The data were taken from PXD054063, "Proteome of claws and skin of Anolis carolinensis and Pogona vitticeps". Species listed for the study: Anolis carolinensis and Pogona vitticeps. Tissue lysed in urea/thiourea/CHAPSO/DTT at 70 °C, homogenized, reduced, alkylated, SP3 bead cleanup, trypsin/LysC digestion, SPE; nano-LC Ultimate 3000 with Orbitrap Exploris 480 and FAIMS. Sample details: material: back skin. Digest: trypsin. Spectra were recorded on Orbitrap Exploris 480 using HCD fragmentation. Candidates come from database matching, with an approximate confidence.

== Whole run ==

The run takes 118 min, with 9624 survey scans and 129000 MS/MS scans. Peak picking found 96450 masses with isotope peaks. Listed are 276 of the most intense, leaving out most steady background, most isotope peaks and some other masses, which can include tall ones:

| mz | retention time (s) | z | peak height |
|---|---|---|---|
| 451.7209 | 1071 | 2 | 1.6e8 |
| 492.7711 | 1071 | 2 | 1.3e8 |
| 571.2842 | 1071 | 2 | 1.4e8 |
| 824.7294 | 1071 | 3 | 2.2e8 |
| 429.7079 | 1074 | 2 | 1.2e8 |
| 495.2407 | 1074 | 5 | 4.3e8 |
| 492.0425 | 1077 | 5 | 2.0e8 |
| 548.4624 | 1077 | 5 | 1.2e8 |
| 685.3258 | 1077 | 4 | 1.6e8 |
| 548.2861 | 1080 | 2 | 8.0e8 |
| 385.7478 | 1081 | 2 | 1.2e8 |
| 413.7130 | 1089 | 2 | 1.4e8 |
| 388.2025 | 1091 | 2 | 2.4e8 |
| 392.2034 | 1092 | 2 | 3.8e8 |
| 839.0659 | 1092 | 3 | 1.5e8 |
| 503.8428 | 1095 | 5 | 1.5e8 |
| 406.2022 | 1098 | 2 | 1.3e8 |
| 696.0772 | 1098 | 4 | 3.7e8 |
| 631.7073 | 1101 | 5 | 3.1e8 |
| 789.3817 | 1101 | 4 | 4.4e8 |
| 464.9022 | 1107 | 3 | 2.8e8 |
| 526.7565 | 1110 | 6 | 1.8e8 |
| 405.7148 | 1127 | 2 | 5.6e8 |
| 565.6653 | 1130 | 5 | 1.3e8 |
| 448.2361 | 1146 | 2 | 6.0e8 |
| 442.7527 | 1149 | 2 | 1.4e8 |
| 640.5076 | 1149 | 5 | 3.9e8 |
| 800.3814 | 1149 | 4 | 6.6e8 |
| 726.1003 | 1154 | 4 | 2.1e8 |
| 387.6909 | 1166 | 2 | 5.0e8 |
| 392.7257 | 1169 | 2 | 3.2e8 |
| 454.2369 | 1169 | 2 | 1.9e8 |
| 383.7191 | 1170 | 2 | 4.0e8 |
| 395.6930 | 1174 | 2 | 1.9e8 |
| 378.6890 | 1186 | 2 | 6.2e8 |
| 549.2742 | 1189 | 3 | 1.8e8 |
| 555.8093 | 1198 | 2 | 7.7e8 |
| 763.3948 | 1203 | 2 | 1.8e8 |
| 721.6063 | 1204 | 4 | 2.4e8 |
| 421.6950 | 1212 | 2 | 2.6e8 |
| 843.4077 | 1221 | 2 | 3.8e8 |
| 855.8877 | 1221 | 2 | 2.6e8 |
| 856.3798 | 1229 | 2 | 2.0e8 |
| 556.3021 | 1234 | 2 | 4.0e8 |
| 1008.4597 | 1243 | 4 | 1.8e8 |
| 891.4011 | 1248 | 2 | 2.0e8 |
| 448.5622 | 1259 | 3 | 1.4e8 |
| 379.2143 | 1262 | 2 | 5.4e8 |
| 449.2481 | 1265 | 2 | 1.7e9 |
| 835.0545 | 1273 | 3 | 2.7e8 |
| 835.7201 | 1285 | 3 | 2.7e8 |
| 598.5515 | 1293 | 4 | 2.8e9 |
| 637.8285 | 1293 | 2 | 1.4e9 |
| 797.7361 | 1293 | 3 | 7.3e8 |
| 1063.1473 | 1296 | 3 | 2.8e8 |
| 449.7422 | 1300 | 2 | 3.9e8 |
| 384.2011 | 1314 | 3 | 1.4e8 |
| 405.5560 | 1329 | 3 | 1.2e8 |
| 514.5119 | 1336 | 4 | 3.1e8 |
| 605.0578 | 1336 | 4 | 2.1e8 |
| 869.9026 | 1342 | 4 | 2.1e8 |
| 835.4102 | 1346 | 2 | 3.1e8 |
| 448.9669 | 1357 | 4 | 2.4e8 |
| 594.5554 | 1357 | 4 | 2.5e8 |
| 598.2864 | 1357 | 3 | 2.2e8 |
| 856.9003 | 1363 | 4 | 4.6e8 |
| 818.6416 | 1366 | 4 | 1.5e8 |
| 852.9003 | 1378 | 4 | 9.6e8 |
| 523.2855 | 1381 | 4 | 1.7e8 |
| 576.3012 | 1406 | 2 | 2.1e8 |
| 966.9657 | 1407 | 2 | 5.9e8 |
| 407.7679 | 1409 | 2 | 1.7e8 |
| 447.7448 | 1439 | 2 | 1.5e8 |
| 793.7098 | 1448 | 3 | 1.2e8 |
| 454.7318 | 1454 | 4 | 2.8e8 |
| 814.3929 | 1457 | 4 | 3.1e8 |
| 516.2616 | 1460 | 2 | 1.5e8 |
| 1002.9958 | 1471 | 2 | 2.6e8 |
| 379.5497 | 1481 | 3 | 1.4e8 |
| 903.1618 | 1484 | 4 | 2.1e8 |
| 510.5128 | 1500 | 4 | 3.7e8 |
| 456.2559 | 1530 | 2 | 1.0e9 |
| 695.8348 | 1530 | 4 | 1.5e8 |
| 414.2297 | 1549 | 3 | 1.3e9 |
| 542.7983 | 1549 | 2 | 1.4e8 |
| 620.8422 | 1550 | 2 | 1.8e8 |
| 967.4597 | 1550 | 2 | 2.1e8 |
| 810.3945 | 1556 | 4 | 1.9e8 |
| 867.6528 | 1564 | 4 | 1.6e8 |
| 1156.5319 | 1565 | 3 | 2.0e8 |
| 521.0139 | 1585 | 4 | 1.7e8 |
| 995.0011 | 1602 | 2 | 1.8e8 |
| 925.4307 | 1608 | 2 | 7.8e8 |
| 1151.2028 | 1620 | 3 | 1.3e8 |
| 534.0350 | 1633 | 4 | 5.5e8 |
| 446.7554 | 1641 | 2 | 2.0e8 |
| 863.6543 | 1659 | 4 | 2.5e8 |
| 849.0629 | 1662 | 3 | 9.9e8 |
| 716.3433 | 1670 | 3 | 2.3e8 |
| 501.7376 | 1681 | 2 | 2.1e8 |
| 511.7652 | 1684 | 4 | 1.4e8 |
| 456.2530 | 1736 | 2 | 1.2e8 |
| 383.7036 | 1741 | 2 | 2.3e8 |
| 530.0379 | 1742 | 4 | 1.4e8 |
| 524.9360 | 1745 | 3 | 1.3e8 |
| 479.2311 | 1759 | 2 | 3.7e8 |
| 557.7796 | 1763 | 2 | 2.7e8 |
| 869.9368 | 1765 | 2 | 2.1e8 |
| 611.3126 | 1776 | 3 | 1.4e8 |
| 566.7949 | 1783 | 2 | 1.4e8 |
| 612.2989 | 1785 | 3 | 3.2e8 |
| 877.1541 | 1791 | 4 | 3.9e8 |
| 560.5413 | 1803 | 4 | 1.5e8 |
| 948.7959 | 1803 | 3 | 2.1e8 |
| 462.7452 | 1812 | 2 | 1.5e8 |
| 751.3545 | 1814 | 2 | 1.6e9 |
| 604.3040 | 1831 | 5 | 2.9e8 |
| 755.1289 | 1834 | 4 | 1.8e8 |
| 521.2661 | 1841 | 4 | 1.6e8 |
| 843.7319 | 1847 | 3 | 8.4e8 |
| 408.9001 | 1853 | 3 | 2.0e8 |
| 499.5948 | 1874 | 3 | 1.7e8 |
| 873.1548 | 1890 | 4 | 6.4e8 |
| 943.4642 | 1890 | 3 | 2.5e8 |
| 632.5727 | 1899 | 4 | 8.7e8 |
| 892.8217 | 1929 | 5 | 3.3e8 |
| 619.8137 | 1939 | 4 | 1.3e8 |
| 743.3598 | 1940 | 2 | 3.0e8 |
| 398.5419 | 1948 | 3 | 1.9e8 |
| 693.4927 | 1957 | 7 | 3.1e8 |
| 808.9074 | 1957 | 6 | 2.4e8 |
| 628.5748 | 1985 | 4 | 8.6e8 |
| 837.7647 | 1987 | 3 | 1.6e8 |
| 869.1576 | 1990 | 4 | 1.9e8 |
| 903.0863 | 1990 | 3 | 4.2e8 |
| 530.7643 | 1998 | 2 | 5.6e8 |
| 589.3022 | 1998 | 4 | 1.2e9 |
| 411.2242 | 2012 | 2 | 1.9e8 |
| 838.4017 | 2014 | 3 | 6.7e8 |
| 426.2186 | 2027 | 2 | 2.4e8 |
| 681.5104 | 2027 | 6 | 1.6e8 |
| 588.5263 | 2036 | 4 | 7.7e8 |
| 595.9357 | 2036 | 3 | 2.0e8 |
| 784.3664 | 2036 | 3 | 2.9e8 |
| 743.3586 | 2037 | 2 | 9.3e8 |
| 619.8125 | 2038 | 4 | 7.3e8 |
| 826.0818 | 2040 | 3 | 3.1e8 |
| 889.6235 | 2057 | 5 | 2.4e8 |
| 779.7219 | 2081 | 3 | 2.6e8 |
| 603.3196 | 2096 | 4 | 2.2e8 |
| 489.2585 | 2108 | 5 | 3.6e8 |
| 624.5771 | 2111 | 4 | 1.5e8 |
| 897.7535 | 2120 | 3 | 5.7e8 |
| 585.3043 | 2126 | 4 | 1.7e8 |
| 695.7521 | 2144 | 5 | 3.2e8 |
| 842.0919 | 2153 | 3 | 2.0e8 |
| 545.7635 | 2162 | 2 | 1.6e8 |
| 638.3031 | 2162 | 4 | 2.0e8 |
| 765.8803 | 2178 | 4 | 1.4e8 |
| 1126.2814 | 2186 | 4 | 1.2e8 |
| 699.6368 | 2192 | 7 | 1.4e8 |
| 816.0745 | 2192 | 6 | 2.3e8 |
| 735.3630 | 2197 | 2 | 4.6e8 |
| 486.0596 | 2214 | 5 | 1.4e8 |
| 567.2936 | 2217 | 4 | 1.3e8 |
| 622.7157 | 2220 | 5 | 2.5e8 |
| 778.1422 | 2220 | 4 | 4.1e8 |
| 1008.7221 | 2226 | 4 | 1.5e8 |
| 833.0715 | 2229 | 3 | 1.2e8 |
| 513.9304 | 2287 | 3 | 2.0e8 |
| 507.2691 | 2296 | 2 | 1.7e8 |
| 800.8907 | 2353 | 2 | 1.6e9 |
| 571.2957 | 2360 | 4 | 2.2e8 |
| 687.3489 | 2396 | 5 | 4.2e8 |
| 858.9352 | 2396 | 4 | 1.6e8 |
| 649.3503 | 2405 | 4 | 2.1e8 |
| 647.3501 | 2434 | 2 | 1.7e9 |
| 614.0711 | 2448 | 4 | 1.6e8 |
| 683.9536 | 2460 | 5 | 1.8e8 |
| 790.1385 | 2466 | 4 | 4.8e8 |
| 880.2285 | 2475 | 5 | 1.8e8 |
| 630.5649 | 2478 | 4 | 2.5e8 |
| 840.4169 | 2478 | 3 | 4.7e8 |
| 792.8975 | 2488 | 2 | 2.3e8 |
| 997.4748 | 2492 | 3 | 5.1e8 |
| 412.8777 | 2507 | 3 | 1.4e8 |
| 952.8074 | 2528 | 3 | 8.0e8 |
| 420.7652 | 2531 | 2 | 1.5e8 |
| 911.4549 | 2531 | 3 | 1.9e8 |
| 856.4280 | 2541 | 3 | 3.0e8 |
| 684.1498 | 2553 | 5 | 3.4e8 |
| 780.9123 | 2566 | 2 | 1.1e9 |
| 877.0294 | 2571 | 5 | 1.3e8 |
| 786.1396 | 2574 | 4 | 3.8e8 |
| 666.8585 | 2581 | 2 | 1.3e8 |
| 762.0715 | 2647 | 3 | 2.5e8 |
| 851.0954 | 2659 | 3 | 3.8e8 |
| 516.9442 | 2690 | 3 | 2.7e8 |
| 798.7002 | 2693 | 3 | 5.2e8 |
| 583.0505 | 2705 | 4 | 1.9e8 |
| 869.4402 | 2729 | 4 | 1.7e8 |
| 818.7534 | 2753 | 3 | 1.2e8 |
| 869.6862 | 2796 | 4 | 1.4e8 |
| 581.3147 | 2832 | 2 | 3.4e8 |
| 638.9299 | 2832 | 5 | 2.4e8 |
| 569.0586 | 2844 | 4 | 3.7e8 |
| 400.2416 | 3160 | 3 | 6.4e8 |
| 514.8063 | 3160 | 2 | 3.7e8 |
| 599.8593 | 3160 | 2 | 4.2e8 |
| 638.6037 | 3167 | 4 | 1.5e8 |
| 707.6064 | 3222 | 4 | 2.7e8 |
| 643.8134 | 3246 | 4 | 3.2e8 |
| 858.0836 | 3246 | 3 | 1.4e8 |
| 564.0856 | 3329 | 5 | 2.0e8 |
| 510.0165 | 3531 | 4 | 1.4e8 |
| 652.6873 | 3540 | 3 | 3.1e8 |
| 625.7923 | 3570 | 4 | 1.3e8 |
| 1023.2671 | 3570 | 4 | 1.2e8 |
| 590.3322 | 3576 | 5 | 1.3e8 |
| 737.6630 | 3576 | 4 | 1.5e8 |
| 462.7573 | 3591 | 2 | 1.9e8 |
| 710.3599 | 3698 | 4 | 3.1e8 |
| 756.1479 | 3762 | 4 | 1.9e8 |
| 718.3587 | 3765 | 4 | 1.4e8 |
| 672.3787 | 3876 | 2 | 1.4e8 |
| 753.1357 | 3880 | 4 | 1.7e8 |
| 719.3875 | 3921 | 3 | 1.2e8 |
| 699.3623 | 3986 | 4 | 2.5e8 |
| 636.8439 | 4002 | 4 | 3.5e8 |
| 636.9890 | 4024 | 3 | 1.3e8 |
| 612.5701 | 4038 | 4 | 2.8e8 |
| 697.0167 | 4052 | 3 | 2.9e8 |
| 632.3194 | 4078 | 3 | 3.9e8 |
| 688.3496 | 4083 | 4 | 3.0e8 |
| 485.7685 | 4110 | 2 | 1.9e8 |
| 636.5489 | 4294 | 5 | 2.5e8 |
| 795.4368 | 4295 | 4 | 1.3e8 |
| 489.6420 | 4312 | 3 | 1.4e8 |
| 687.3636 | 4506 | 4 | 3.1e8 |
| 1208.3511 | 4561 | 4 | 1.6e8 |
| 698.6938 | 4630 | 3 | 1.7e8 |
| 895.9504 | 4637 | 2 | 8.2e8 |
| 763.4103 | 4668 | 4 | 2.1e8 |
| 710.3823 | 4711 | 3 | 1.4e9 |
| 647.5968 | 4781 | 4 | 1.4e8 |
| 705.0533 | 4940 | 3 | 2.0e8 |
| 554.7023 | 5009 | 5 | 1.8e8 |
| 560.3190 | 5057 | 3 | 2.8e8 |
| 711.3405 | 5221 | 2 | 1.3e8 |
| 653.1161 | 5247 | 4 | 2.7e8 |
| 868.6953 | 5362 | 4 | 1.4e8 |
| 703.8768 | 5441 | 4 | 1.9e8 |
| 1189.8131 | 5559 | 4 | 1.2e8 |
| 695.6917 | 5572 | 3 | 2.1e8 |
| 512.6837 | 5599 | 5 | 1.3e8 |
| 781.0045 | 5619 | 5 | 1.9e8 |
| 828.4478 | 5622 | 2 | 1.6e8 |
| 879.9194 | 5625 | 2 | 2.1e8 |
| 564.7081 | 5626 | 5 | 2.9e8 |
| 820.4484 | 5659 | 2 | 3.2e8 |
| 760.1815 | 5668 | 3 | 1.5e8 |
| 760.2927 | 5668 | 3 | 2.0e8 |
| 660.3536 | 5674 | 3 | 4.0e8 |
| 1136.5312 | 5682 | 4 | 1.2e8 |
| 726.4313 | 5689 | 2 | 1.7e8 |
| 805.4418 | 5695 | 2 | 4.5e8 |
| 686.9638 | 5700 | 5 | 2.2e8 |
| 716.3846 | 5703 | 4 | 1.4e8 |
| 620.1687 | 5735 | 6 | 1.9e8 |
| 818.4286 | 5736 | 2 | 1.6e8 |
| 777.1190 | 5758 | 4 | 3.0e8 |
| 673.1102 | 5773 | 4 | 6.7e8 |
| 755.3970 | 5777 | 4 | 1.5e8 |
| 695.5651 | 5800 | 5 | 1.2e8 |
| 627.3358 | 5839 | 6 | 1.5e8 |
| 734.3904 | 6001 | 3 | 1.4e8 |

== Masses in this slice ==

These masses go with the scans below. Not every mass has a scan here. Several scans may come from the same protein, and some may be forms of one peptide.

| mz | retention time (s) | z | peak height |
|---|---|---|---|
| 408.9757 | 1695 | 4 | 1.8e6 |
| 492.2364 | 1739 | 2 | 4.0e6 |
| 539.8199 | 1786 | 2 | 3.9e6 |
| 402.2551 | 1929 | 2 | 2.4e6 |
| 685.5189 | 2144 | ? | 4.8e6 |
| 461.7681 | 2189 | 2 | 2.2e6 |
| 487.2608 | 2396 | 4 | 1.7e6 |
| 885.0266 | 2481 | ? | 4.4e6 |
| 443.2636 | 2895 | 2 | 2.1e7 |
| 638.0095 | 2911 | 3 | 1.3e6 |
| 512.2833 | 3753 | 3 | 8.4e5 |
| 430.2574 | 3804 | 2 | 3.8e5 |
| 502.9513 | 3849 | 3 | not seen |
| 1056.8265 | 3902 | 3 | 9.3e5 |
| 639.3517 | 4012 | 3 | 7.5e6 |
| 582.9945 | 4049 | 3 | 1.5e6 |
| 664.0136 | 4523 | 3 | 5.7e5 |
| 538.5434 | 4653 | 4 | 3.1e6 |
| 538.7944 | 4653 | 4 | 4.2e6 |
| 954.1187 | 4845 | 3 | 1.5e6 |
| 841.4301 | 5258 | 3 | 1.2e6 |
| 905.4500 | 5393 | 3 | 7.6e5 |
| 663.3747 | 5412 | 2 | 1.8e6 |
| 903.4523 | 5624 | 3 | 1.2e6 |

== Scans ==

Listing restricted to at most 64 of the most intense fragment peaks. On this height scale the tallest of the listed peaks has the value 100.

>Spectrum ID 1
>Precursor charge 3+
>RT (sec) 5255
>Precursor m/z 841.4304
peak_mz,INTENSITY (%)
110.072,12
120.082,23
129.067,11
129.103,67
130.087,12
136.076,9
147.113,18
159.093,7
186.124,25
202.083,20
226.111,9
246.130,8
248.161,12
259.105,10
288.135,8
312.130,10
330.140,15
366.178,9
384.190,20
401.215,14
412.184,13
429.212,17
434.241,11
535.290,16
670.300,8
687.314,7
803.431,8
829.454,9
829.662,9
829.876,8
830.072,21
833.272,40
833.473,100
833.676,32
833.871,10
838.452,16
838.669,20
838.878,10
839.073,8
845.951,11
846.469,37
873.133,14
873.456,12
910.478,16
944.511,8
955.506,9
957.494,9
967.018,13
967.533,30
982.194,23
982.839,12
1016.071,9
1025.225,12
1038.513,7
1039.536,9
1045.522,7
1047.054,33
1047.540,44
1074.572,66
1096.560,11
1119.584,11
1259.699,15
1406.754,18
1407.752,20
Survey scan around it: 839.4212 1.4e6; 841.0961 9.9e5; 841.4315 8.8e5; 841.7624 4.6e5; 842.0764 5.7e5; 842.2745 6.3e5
Fragment annotation: 147.113 y1 +K, 248.161 y2 +T, 434.241 y3 +W, 535.290 y4 +T, 846.469 y7 +PTI, 1074.572 y9 +PM, 1259.699 y11 +GK, 1406.754 y12 +F, 845.951 y15^2 +ANV, 910.478 y16^2 +E, 967.018 y17^2 +L, 1096.560 y19^2 +VC[+57.0215], 129.067 b2 +AG, 330.140 b4 +SN, 429.212 b5 +V, 129.103 y1-H2O, 130.087 y1-NH3, 829.454 y7-NH3, 1038.513 y18-NH3^2, 312.130 b4-H2O, 412.184 b5-NH3, 401.215 a5, 259.105 internal GSN, 120.082 immonium F, 159.093 immonium W, 1407.752 y12 13C
Possible sequences:
1) AGSNVC[+57.0215]LEANVFGKPMPTITWTK isolated at M+1: 99%
Protein: Titin (TTN, A0ABM5EUM0)

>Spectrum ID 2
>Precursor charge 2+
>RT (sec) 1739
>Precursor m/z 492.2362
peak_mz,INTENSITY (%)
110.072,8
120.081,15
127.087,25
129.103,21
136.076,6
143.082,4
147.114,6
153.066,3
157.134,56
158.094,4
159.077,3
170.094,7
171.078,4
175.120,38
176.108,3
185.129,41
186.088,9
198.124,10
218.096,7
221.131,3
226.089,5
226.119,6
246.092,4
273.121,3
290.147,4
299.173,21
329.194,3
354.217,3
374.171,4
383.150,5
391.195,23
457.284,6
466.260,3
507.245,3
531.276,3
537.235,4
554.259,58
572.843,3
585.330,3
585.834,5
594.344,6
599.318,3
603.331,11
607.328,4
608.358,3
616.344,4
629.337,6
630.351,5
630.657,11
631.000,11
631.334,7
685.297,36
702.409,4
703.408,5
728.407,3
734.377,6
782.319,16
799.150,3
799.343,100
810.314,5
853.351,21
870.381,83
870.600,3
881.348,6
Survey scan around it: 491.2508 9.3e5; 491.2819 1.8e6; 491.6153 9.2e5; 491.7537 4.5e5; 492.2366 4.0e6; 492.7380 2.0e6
Fragment annotation: 175.120 y1 +R, 290.147 y2 +D, 391.195 y3 +T, 554.259 y4 +Y, 685.297 y5 +M, 799.343 y6 +N, 870.381 y7 +A, 185.129 b2 +IA, 299.173 b3 +N, 158.094 y1-NH3, 273.121 y2-NH3, 374.171 y3-NH3, 537.235 y4-NH3, 782.319 y6-NH3, 853.351 y7-NH3, 157.134 a2, 186.088 internal AN, 218.096 internal NM-CO, 246.092 internal NM, 136.076 immonium Y
Possible sequences:
1) IANMYTDR: 99%
Protein: Titin (TTN, A0ABM5EUM0)

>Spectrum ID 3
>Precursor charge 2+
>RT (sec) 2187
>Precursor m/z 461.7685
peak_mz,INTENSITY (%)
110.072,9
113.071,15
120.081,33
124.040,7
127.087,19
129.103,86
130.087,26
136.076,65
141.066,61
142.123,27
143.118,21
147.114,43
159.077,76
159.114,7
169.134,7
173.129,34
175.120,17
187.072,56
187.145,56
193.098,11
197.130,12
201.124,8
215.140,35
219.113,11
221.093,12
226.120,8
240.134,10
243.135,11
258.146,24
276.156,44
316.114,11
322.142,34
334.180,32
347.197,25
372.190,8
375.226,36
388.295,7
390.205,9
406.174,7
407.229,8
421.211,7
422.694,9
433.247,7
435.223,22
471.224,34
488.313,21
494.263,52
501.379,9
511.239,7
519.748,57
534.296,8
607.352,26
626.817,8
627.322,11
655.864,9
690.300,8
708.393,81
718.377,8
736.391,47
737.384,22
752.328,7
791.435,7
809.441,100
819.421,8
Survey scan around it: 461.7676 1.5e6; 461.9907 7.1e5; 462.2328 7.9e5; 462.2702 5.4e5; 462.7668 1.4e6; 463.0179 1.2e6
Fragment annotation: 147.114 y1 +K, 276.156 y2 +E, 375.226 y3 +V, 488.313 y4 +I, 708.393 y6 +GY, 809.441 y7 +T, 215.140 b2 +IT, 435.223 b4 +GY, 129.103 y1-H2O, 130.087 y1-NH3, 258.146 y2-H2O, 791.435 y7-H2O, 197.130 b2-H2O, 187.145 a2, 407.229 a4, 322.142 internal TGY, 334.180 internal GYI, 433.247 internal GYIV, 136.076 immonium Y
Possible sequences:
1) ITGYIVEK: 99%
Protein: Titin (TTN, A0ABM5EUM0)

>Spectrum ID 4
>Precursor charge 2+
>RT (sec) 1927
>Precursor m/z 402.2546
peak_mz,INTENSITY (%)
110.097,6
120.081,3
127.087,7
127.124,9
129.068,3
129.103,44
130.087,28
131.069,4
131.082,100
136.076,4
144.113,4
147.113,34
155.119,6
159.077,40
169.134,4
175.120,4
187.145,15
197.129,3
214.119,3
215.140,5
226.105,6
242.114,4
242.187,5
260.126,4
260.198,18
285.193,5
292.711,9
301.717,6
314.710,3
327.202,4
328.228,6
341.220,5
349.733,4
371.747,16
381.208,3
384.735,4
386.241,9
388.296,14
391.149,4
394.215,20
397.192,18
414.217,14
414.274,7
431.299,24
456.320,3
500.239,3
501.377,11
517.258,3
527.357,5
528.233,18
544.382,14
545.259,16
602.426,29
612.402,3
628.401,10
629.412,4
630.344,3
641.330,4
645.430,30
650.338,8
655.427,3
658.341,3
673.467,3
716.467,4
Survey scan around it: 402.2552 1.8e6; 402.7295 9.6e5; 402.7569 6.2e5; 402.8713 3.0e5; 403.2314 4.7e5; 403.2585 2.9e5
Fragment annotation: 147.113 y1 +K, 260.198 y2 +L, 431.299 y3 +K[+43.0058], 544.382 y4 +I, 645.430 y5 +T, 716.467 y6 +A, 159.077 b2 +SA, 260.126 b3 +T, 129.103 y1-H2O, 130.087 y1-NH3, 242.187 y2-H2O, 414.274 y3-NH3, 527.357 y4-NH3, 628.401 y5-NH3, 314.710 y5-NH3^2, 349.733 y6-H2O^2, 242.114 b3-H2O, 131.082 a2, 187.145 internal TI-CO, 197.129 internal TI-H2O, 215.140 internal TI, 285.193 internal IK[+43.0058], 386.241 internal TIK[+43.0058]
Possible sequences:
1) SATIK[+43.0058]LK: 90%
Protein: Titin (TTN, A0ABM5EUM0)

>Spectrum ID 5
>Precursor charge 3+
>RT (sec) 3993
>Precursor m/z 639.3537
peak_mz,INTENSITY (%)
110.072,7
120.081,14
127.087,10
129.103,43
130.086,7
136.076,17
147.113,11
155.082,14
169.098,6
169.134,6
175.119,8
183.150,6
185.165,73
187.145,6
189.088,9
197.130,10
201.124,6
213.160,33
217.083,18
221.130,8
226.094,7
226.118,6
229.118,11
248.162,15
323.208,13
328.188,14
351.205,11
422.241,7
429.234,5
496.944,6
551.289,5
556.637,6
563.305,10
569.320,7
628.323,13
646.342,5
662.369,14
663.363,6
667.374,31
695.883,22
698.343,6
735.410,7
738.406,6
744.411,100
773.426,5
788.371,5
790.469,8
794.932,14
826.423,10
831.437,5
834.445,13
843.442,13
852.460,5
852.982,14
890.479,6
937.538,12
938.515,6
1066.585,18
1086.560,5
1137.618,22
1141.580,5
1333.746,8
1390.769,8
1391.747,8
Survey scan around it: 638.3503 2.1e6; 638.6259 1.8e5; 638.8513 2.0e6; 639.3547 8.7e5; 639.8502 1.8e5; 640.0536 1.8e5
Fragment annotation: 147.113 y1 +K, 248.162 y2 +T, 563.305 y5 +SEV, 662.369 y6 +V, 790.469 y7 +K, 937.538 y8 +F, 1066.585 y9 +E, 1137.618 y10 +A, 569.320 y10^2, 1333.746 y12 +PV, 667.374 y12^2, 1390.769 y13 +G, 695.883 y13^2, 744.411 y14^2 +P, 794.932 y15^2 +T, 852.460 y16^2 +D, 213.160 b2 +VL, 328.188 b3 +D, 429.234 b4 +T, 129.103 y1-H2O, 130.086 y1-NH3, 735.410 y14-H2O^2, 843.442 y16-H2O^2, 185.165 a2, 127.087 internal PG-CO, 155.082 internal PG, 169.134 internal PV-CO, 189.088 internal DT-CO, 197.130 internal PV, 201.124 internal VT, 217.083 internal DT, 229.118 internal LD, 351.205 internal PGPV, 422.241 internal PGPVA, 120.081 immonium F
Possible sequences:
1) VLDTPGPVAEFKVSEVTK: 99%
Protein: Titin (TTN, A0ABM5EUM0)

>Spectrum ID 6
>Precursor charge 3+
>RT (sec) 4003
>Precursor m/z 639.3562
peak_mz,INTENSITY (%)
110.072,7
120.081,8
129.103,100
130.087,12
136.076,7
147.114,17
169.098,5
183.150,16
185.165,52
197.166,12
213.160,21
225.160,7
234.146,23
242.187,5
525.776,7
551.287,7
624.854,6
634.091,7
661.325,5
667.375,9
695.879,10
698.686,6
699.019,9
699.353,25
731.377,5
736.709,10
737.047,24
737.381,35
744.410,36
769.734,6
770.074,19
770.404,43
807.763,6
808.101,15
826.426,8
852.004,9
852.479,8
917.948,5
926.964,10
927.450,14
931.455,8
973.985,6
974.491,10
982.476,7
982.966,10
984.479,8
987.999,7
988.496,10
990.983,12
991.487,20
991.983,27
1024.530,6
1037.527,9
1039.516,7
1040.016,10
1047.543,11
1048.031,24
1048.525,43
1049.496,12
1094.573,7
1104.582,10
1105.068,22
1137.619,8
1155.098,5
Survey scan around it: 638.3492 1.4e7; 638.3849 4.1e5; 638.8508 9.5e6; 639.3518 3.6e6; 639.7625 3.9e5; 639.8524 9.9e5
Same precursor as scan 5 and at about the same time. The peaks in common include scan 5's b2, y1, y10, y12^2, y13^2 and y14^2.
Fragment annotation: 147.114 y1 +K, 1137.619 y10, 667.375 y12^2 +PV, 695.879 y13^2 +G, 744.410 y14^2 +P, 213.160 b2 +VL, 129.103 y1-H2O, 130.087 y1-NH3, 185.165 a2, 120.081 immonium F
Possible sequences:
1) VLDTPGPVAEFKVSEVTK: 90%
Protein: Titin (TTN, A0ABM5EUM0)

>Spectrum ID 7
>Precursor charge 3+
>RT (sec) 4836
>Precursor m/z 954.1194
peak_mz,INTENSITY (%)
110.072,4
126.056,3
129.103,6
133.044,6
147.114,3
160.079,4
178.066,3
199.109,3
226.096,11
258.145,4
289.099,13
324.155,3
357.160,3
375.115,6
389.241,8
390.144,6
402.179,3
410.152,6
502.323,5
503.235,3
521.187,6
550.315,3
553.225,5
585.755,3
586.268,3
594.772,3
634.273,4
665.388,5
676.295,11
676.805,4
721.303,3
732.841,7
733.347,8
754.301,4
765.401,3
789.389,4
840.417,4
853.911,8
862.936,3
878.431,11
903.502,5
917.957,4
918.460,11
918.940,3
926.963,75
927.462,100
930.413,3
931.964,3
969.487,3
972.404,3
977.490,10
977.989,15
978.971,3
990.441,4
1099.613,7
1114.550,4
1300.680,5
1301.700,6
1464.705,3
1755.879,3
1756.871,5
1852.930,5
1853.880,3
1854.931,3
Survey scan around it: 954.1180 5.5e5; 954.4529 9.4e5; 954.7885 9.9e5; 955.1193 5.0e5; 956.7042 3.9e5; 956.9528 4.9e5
Fragment annotation: 147.114 y1 +K, 389.241 y3 +LE, 502.323 y4 +I, 665.388 y5 +Y, 903.502 y7 +TH, 1099.613 y9 +PV, 550.315 y9^2, 1300.680 y12 +GGS, 1755.879 y16, 878.431 y16^2, 1852.930 y17 +P, 926.963 y17^2, 977.490 y18^2 +T, 521.187 b4, 634.273 b5 +L, 721.303 b6 +S, 129.103 y1-H2O, 258.145 y2-H2O, 917.957 y17-H2O^2, 918.460 y17-NH3^2, 375.115 b3-H2O, 324.155 internal PPE, 390.144 internal TC[+57.0215]Q, 402.179 internal C[+57.0215]QL, 553.225 internal PPEND, 110.072 immonium H, 133.044 immonium C(cam), 927.462 y17^2 13C, 977.989 y18^2 13C, 1756.871 y16 13C
Possible sequences:
1) MTC[+57.0215]QLSWTPPENDGGSPVTHYILEK: 99%
Protein: Titin (TTN, A0ABM5EUM0)

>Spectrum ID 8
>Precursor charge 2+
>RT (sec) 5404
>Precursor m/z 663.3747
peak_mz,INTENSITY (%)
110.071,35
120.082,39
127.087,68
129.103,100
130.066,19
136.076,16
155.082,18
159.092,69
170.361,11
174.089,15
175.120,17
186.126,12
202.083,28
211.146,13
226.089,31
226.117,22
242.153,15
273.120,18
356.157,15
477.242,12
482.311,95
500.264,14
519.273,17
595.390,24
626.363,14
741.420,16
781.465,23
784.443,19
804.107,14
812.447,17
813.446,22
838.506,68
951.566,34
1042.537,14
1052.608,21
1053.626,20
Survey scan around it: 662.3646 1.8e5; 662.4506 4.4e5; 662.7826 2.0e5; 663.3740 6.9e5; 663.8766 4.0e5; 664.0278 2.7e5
Fragment annotation: 175.120 y1 +R, 482.311 y4 +PPL, 595.390 y5 +L, 781.465 y6 +W, 838.506 y7 +G, 951.566 y8 +L, 1052.608 y9 +T, 202.083 b2 +NS, 273.120 b3 +A, 356.157 b4-H2O, 174.089 a2, 211.146 internal LP, 159.092 immonium W
Possible sequences:
1) NSATLGWLPPLR isolated at M+1: 99%
Protein: Titin (TTN, A0ABM5EUM0)

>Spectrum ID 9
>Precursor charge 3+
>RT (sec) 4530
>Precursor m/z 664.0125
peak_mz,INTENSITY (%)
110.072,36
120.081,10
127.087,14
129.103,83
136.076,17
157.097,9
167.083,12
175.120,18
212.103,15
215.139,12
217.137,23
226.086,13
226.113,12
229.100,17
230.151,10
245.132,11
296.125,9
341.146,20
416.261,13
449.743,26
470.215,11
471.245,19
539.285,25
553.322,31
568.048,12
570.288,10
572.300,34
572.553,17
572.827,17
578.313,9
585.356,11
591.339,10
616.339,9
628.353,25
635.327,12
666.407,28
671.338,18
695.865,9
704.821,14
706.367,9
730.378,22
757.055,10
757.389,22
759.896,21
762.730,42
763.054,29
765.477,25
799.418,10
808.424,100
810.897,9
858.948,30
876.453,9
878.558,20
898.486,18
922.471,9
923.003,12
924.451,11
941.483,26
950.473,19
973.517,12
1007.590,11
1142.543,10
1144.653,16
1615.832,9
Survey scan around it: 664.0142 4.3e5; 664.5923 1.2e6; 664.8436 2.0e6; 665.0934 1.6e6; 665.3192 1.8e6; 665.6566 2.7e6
Fragment annotation: 175.120 y1 +R, 628.353 y5, 757.389 y6 +E, 941.483 y8 +PS, 471.245 y8^2, 245.132 b2 +MI, 591.339 b5 +AKF, 950.473 b8 +PFD, 730.378 b13^2, 924.451 y8-NH3, 217.137 a2, 120.081 immonium F
Possible sequences:
1) MIAKFPFDVPSEPK[+43.0058]NAR: 90%
Protein: Titin (TTN, A0ABM5EUM0)

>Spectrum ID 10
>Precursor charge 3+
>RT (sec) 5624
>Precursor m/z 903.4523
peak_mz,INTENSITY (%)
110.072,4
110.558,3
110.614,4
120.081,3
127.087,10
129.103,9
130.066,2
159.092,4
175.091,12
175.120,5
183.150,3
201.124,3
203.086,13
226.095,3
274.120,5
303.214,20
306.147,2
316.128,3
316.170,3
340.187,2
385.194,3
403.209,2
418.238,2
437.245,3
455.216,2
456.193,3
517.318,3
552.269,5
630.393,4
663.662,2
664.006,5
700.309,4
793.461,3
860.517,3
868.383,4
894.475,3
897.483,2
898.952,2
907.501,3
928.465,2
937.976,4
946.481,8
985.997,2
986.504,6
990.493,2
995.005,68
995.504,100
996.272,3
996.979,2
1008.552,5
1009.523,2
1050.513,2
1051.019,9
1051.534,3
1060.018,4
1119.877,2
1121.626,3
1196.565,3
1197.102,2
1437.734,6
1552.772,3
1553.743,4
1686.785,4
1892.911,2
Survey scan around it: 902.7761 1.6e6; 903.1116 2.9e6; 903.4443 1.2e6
Fragment annotation: 175.120 y1 +R, 303.214 y2 +K, 418.238 y3 +D, 517.318 y4 +V, 630.393 y5 +I, 793.461 y6 +Y, 907.501 y7 +N, 1008.552 y8 +T, 1121.626 y9 +I, 1437.734 y13, 1552.772 y14 +D, 946.481 y17^2 +PLE, 995.005 y18^2 +P, 203.086 b2 +AM, 316.170 b3 +L, 937.976 y17-NH3^2, 985.997 y18-H2O^2, 986.504 y18-NH3^2, 1050.513 y19-H2O^2, 1051.019 y19-NH3^2, 385.194 b4-H2O, 700.309 b6-H2O, 175.091 a2, 201.124 internal LS, 274.120 internal SW, 316.128 internal WE, 340.187 internal PLE, 455.216 internal PLED, 552.269 internal PPLED, 159.092 immonium W, 995.504 y18^2 13C
Possible sequences:
1) AMLSWEPPLEDGGSDITNYIVDKR isolated at M+2: 99%
Protein: Titin (TTN, A0ABM5EUM0)

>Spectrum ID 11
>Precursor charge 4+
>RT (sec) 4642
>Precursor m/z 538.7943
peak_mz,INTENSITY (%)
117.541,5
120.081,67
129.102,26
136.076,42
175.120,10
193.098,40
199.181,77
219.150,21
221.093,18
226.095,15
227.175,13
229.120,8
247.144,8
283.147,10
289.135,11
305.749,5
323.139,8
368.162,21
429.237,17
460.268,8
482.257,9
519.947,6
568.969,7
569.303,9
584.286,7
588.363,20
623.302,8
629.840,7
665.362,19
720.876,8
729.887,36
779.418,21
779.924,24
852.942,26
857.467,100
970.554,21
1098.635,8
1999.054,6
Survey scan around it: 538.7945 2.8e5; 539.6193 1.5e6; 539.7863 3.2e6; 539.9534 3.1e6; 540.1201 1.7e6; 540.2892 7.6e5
Fragment annotation: 175.120 y1 +R, 460.268 y3 +WV, 588.363 y4 +K, 857.467 y7 +PGD, 429.237 y7^2, 970.554 y8 +L, 1098.635 y9 +K, 629.840 y10^2 +C[+57.0215], 665.362 y11^2 +A, 729.887 y12^2 +E, 779.418 y13^2 +V, 519.947 y13^3, 568.969 y14^3 +F, 227.175 b2 +LI, 720.876 y12-H2O^2, 199.181 a2, 193.098 internal GY-CO, 219.150 internal FV-CO, 221.093 internal GY, 229.120 internal VE, 247.144 internal FV, 289.135 internal C[+57.0215]K, 368.162 internal GYF, 584.286 internal PGDKW, 120.081 immonium F, 136.076 immonium Y, 569.303 y14^3 13C, 779.924 y13^2 13C
Possible sequences:
1) LIGYFVEAC[+57.0215]KLPGDKWVR isolated at M+1: 99%
Protein: Titin (TTN, A0ABM5EUM0)

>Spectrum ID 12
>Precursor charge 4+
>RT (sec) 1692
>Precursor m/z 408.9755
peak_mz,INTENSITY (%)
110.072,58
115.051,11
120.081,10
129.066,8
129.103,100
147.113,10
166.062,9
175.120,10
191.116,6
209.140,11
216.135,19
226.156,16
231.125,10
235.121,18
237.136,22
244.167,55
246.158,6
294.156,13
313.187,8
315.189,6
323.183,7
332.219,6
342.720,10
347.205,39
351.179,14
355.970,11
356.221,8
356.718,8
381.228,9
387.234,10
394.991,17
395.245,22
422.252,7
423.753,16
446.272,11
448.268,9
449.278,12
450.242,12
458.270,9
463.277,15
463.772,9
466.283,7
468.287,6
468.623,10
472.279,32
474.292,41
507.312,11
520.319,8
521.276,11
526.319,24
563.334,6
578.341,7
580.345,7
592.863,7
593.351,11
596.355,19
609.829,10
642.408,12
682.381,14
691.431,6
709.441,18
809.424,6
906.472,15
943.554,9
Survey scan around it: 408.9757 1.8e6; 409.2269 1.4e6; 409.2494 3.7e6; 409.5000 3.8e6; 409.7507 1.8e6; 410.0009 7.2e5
Fragment annotation: 175.120 y1 +R, 246.158 y2 +A, 347.205 y3 +T, 446.272 y4 +V, 593.351 y5 +F, 809.424 y7 +TD, 906.472 y8 +P, 609.829 y11^2 +PSK, 521.276 y15^3, 129.066 b2 +AG, 120.081 immonium F
Possible sequences:
1) AGASKPSKPTDFVTAR: 90%
Protein: Titin (TTN, A0ABM5EUM0)

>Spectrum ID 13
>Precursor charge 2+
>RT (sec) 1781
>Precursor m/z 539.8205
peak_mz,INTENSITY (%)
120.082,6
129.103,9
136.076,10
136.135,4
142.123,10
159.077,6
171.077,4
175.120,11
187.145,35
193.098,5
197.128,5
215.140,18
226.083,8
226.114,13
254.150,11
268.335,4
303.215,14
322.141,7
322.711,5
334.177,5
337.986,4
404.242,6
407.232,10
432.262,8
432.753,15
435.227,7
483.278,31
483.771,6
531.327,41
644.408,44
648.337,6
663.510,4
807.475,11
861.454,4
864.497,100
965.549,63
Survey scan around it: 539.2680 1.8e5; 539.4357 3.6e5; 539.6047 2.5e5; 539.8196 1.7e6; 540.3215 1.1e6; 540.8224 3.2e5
Relative to scan 3, the neutral mass is about 156.10 Da heavier. Recurring here: that scan's b2 and b4. Moved by the same mass: scan 3's y1 to 303.215 (y2 here), y2 to 432.262 (y3 here), y3 to 531.327 (y4 here), y4 to 644.408 (y5 here), y6 to 864.497 (y7 here).
Fragment annotation: 175.120 y1 +R, 303.215 y2 +K, 432.262 y3 +E, 531.327 y4 +V, 644.408 y5 +I, 322.711 y5^2, 807.475 y6 +Y, 404.242 y6^2, 864.497 y7 +G, 432.753 y7^2, 965.549 y8 +T, 483.278 y8^2, 215.140 b2 +IT, 435.227 b4 +GY, 197.128 b2-H2O, 254.150 b3-H2O, 187.145 a2, 407.232 a4, 159.077 internal TG, 322.141 internal TGY, 334.177 internal GYI, 136.076 immonium Y
Possible sequences:
1) ITGYIVEKR: 99%
Protein: Titin (TTN, A0ABM5EUM0)

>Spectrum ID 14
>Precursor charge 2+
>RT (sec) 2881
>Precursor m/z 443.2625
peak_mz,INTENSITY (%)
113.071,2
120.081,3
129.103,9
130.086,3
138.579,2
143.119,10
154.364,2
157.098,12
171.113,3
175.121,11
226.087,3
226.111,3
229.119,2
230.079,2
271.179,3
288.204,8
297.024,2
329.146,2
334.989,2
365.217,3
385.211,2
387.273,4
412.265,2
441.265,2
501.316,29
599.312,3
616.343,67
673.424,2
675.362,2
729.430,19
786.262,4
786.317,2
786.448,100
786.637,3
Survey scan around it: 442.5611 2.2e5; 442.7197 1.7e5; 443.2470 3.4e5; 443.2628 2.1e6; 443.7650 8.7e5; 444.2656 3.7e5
Fragment annotation: 175.121 y1 +R, 288.204 y2 +I, 387.273 y3 +V, 501.316 y4 +N, 616.343 y5 +D, 729.430 y6 +I, 365.217 y6^2, 786.448 y7 +G, 157.098 b2 +VG, 385.211 b4 +ID, 271.179 y2-NH3, 599.312 y5-NH3, 129.103 a2, 143.119 internal GI-CO, 171.113 internal GI, 229.119 internal ID, 230.079 internal DN, 329.146 internal DNV
Possible sequences:
1) VGIDNVIR: 99%
Protein: Titin (TTN, A0ABM5EUM0)

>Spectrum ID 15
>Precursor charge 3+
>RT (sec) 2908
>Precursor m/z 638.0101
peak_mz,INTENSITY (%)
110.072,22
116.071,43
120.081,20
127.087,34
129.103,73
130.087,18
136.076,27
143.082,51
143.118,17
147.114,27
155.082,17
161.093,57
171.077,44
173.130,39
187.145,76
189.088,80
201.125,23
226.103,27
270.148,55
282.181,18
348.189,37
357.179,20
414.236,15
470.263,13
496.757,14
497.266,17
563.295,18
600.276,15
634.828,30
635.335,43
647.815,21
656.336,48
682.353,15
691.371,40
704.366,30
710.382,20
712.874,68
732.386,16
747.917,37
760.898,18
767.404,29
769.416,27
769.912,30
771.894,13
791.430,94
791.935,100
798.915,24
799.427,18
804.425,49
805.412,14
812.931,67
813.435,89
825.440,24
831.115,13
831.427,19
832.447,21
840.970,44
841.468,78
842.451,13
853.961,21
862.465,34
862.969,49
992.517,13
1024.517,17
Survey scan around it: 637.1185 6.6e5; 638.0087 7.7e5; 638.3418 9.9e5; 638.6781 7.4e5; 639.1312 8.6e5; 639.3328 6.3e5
Fragment annotation: 147.114 y1 +K, 348.189 y4 +GGS, 600.276 y6 +HD, 1024.517 y9 +RPK[+43.0058], 563.295 y10^2 +T, 656.336 y11^2 +W, 712.874 y12^2 +I, 769.416 y13^2 +L, 812.931 y14^2 +S, 862.465 y15^2 +V, 189.088 b2 +ST, 129.103 y1-H2O, 130.087 y1-NH3, 647.815 y11-NH3^2, 704.366 y12-NH3^2, 760.898 y13-NH3^2, 804.425 y14-NH3^2, 853.961 y15-NH3^2, 171.077 b2-H2O, 270.148 b3-H2O, 357.179 b4-H2O, 470.263 b5-H2O, 831.427 b15-NH3^2, 161.093 a2, 110.072 immonium H, 769.912 y13^2 13C, 813.435 y14^2 13C, 862.969 y15^2 13C
Possible sequences:
1) STVSLIWTRPK[+43.0058]HDGGSK: 80%
Protein: Titin (TTN, A0ABM5EUM0), if the peptide is right

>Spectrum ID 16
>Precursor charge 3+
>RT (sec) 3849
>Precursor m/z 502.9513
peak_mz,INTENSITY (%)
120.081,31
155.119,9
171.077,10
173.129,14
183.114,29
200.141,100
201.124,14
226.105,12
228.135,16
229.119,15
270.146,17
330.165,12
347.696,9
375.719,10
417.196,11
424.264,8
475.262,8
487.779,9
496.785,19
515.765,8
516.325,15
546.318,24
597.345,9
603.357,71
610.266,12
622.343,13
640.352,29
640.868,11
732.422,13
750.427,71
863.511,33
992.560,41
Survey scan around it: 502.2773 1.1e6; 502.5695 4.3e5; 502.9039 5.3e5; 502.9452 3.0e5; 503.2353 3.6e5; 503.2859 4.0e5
Fragment annotation: 516.325 y4, 603.357 y5 +S, 750.427 y6 +F, 375.719 y6^2, 863.511 y7 +L, 992.560 y8 +E, 496.785 y8^2, 546.318 y9^2 +V, 640.352 y11^2 +ST, 228.135 b2 +NL, 732.422 y6-H2O, 487.779 y8-H2O^2, 200.141 a2, 173.129 internal LS-CO, 183.114 internal LS-H2O, 201.124 internal LS, 229.119 internal VE, 330.165 internal TVE, 417.196 internal STVE, 120.081 immonium F
Possible sequences:
1) NLSTVELFSVNRK: 99%
Protein: Titin (TTN, A0ABM5EUM0)

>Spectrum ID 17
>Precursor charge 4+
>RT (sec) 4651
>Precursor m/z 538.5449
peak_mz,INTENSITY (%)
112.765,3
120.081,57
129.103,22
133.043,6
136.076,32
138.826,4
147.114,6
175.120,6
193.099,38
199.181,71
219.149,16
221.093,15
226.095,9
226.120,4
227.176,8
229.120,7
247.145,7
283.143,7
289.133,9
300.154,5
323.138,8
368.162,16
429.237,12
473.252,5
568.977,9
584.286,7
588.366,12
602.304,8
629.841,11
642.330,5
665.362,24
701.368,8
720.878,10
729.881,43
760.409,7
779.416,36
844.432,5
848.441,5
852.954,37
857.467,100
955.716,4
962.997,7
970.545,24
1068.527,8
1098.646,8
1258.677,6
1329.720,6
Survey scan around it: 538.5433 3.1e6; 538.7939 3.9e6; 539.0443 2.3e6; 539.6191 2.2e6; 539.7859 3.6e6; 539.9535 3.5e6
Fragment annotation: 175.120 y1 +R, 588.366 y4 +KWV, 760.409 y6 +GD, 857.467 y7 +P, 429.237 y7^2, 970.545 y8 +L, 1098.646 y9 +K, 1258.677 y10 +C[+57.0215], 629.841 y10^2, 1329.720 y11 +A, 665.362 y11^2, 729.881 y12^2 +E, 779.416 y13^2 +V, 852.954 y14^2 +F, 568.977 y14^3, 962.997 y16^2 +GY, 642.330 y16^3, 227.176 b2 +LI, 720.878 y12-H2O^2, 844.432 y14-NH3^2, 199.181 a2, 193.099 internal GY-CO, 219.149 internal FV-CO, 221.093 internal GY, 229.120 internal VE, 247.145 internal FV, 289.133 internal C[+57.0215]K, 368.162 internal GYF, 584.286 internal PGDKW, 120.081 immonium F, 133.043 immonium C(cam), 136.076 immonium Y
Possible sequences:
1) LIGYFVEAC[+57.0215]KLPGDKWVR: 99%
Protein: Titin (TTN, A0ABM5EUM0)

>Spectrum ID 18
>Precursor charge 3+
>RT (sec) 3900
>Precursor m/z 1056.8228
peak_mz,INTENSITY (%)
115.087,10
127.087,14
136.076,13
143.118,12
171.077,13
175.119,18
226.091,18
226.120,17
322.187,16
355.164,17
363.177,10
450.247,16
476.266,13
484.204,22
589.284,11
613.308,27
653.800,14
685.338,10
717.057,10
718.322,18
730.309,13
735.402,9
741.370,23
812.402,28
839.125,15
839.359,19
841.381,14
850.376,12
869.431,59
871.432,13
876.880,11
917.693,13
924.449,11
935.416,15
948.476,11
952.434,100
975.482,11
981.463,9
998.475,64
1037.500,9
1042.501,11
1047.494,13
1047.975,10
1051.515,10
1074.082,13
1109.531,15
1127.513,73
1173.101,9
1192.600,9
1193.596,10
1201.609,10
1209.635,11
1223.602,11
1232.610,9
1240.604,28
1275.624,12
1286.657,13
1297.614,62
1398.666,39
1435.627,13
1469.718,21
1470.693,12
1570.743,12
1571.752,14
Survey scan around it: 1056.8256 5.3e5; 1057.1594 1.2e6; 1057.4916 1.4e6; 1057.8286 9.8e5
Fragment annotation: 175.119 y1 +R, 322.187 y2 +F, 450.247 y3 +Q, 613.308 y4 +Y, 741.370 y5 +Q, 812.402 y6 +A, 869.431 y7 +G, 998.475 y8 +E, 1127.513 y9 +E, 1240.604 y10 +L, 1297.614 y11 +G, 1398.666 y12 +T, 1469.718 y13 +A, 1570.743 y14 +T, 839.359 b7, 952.434 b8 +I, 589.284 b10^2 +PQ, 653.800 b11^2 +E, 1435.627 b12 +E, 718.322 b12^2, 850.376 b14^2 +YT, 935.416 b8-NH3, 841.381 b14-H2O^2, 876.880 b15-H2O^2, 226.120 internal PQ, 355.164 internal PQE, 363.177 internal PHQ, 476.266 internal PHQI, 484.204 internal PQEE, 136.076 immonium Y, 1571.752 y14 13C
Possible sequences:
1) C[+57.0215]NTTPHQIPQEEYTATGLEEGAQYQFR: 99%
Protein: Titin (TTN, A0ABM5EUM0)

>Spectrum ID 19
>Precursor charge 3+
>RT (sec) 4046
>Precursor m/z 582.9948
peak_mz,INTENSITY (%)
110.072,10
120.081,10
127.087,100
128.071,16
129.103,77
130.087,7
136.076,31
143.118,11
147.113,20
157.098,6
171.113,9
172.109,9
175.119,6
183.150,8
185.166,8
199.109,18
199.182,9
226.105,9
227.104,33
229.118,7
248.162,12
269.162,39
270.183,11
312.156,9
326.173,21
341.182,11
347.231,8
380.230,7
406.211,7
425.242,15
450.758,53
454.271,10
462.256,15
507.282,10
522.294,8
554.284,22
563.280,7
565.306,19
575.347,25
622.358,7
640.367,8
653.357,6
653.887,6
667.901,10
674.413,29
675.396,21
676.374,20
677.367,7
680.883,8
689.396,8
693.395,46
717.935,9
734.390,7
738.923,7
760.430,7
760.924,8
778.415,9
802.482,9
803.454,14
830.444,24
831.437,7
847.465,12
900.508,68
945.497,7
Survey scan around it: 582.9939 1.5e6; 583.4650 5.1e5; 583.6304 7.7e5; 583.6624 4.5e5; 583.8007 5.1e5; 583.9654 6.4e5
Fragment annotation: 147.113 y1 +K, 248.162 y2 +T, 347.231 y3 +V, 462.256 y4 +D, 575.347 y5 +I, 674.413 y6 +V, 803.454 y7 +E, 900.508 y8 +P, 450.758 y8^2, 425.242 b4, 522.294 b5 +P, 676.374 b7 +PG, 847.465 b8 +K[+43.0058], 129.103 y1-H2O, 130.087 y1-NH3, 653.357 y12-NH3^2, 830.444 b8-NH3, 183.150 a2, 312.156 internal PVD, 326.173 internal PEV, 554.284 internal PEVID
Possible sequences:
1) IPVDPPGK[+43.0058]PEVIDVTK: 90%
Protein: Titin (TTN, A0ABM5EUM0)

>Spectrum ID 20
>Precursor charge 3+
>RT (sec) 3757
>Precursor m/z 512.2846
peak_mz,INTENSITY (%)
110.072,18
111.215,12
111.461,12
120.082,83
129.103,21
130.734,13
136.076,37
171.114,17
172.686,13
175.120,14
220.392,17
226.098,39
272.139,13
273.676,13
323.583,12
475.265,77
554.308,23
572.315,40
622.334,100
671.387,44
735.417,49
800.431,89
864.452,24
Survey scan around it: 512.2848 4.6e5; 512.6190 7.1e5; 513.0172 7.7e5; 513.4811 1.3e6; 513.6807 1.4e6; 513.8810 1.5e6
Fragment annotation: 175.120 y1 +R, 475.265 y4 +SVN, 622.334 y5 +F, 735.417 y6 +L, 572.315 b5, 671.387 b6 +V, 800.431 b7 +E, 272.139 y2-NH3, 554.308 b5-H2O, 120.082 immonium F
Possible sequences:
1) RNLSTVELFSVNR: 99%
Protein: Titin (TTN, A0ABM5EUM0)

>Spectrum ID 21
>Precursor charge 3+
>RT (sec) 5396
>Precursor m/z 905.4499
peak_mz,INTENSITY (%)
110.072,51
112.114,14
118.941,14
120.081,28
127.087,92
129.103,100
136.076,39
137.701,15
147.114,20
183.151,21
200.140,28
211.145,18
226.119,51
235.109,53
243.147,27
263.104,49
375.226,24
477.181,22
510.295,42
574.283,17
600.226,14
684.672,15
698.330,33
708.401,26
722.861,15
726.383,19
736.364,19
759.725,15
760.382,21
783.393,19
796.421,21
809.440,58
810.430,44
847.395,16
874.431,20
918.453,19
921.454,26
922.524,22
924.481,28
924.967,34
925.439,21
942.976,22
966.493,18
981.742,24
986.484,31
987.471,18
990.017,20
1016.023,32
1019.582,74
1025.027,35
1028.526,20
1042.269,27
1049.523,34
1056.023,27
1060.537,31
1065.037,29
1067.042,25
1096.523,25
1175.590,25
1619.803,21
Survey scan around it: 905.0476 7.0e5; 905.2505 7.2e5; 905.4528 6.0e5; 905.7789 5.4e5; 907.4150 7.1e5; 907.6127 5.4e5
Against scan 3, the neutral mass is about 1791.81 Da heavier. Shared peaks include that scan's y1, y3, y6 and y7.
Fragment annotation: 147.114 y1 +K, 375.226 y3 +VE, 708.401 y6 +GYI, 809.440 y7 +T, 922.524 y8 +I, 1019.582 y9 +P, 510.295 y9^2, 924.481 y18^2, 263.104 b2 +DF, 1096.523 b9, 129.103 y1-H2O, 477.181 b4-H2O, 235.109 a2, 120.081 immonium F, 136.076 immonium Y
Possible sequences:
1) DFMTVSWKTPADDGGSPITGYIVEK: 90%
Protein: Titin (TTN, A0ABM5EUM0)

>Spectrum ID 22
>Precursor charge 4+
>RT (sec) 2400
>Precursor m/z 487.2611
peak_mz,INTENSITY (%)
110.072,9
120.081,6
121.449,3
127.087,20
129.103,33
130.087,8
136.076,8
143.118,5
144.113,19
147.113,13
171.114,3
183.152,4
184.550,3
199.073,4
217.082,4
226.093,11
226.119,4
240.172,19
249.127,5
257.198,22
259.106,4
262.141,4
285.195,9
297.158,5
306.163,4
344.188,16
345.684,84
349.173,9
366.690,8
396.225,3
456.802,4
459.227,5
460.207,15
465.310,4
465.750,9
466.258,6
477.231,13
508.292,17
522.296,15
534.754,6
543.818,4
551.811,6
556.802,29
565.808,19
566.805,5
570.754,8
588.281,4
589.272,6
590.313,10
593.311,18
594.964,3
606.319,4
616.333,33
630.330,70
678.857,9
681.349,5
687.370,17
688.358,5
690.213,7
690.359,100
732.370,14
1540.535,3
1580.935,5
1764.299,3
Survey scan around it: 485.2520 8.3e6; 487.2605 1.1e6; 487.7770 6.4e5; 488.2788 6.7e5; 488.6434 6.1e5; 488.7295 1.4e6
Fragment annotation: 147.113 y1 +K, 262.141 y2 +D, 349.173 y3 +S, 477.231 y4 +Q, 590.313 y5 +L, 687.370 y6 +P, 344.188 y6^2, 465.750 b8^2, 522.296 b9^2 +I, 565.808 b10^2 +S, 630.330 b11^2 +E, 678.857 b12^2 +P, 129.103 y1-H2O, 130.087 y1-NH3, 460.207 y4-NH3, 556.802 b10-H2O^2, 120.081 immonium F
Possible sequences:
1) VRAENRFGISEPLQSDK: 99%
Protein: Titin (TTN, A0ABM5EUM0)

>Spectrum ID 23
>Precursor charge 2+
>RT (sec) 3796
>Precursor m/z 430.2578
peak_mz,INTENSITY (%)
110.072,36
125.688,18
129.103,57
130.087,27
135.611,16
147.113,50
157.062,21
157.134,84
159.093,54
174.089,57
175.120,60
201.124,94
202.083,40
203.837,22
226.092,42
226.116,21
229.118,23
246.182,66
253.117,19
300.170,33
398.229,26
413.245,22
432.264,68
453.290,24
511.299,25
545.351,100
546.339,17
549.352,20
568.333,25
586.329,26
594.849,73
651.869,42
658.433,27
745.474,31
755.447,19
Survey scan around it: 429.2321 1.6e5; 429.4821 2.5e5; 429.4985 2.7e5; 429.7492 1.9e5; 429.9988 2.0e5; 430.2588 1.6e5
Fragment annotation: 147.113 y1 +K, 246.182 y2 +V, 432.264 y3 +W, 545.351 y4 +L, 658.433 y5 +I, 745.474 y6 +S, 202.083 b2 +NS, 129.103 y1-H2O, 130.087 y1-NH3, 174.089 a2, 159.093 immonium W
Possible sequences:
1) NSILWVK: 50%
2) NSLLWVK: 50%
I/L variants: identical fragment masses.
Protein: Titin (TTN, A0ABM5EUM0)

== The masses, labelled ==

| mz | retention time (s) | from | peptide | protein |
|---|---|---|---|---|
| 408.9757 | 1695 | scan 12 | AGASKPSKPTDFVTAR | TTN |
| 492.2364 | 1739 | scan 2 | IANMYTDR | TTN |
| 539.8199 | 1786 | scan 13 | ITGYIVEKR | TTN |
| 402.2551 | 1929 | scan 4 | SATIK[+43.0058]LK | TTN |
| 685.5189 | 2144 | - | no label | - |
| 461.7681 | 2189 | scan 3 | ITGYIVEK | TTN |
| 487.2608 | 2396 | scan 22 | VRAENRFGISEPLQSDK | TTN |
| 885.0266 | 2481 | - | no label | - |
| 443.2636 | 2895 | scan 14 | VGIDNVIR | TTN |
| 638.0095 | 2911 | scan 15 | STVSLIWTRPK[+43.0058]HDGGSK (uncertain) | TTN, if the peptide is right |
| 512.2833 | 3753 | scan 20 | RNLSTVELFSVNR | TTN |
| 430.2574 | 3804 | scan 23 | NSILWVK (I or L uncertain) | TTN |
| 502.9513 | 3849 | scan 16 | NLSTVELFSVNRK | TTN |
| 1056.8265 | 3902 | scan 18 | C[+57.0215]NTTPHQIPQEEYTATGLEEGAQYQFR | TTN |
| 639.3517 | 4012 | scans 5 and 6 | VLDTPGPVAEFKVSEVTK | TTN |
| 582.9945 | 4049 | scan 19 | IPVDPPGK[+43.0058]PEVIDVTK | TTN |
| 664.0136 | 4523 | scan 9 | MIAKFPFDVPSEPK[+43.0058]NAR | TTN |
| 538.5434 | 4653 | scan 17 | LIGYFVEAC[+57.0215]KLPGDKWVR | TTN |
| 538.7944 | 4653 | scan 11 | LIGYFVEAC[+57.0215]KLPGDKWVR isolated at M+1 | TTN |
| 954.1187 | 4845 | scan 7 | MTC[+57.0215]QLSWTPPENDGGSPVTHYILEK | TTN |
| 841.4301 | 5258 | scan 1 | AGSNVC[+57.0215]LEANVFGKPMPTITWTK isolated at M+1 | TTN |
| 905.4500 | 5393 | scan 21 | DFMTVSWKTPADDGGSPITGYIVEK | TTN |
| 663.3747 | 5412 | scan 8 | NSATLGWLPPLR isolated at M+1 | TTN |
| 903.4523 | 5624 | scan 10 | AMLSWEPPLEDGGSDITNYIVDKR isolated at M+2 | TTN |

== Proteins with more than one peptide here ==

- Scans 1, 2, 3, 4, 5, 6, 7, 8, 9, 10, 11, 12, 13, 14, 16, 17, 18, 19, 20, 21, 22 and 23: 20 peptides of Titin (TTN, A0ABM5EUM0). These scans cover residues 20716-20723, 20768-20810, 20886-20897, 21139-21172, 21207-21213, 21245-21276, 21294-21338, 21382-21404, 21421-21434, 21451-21457, 21470-21501 and 21575-21600 of its 35318 residues. Scan 15 may belong here too.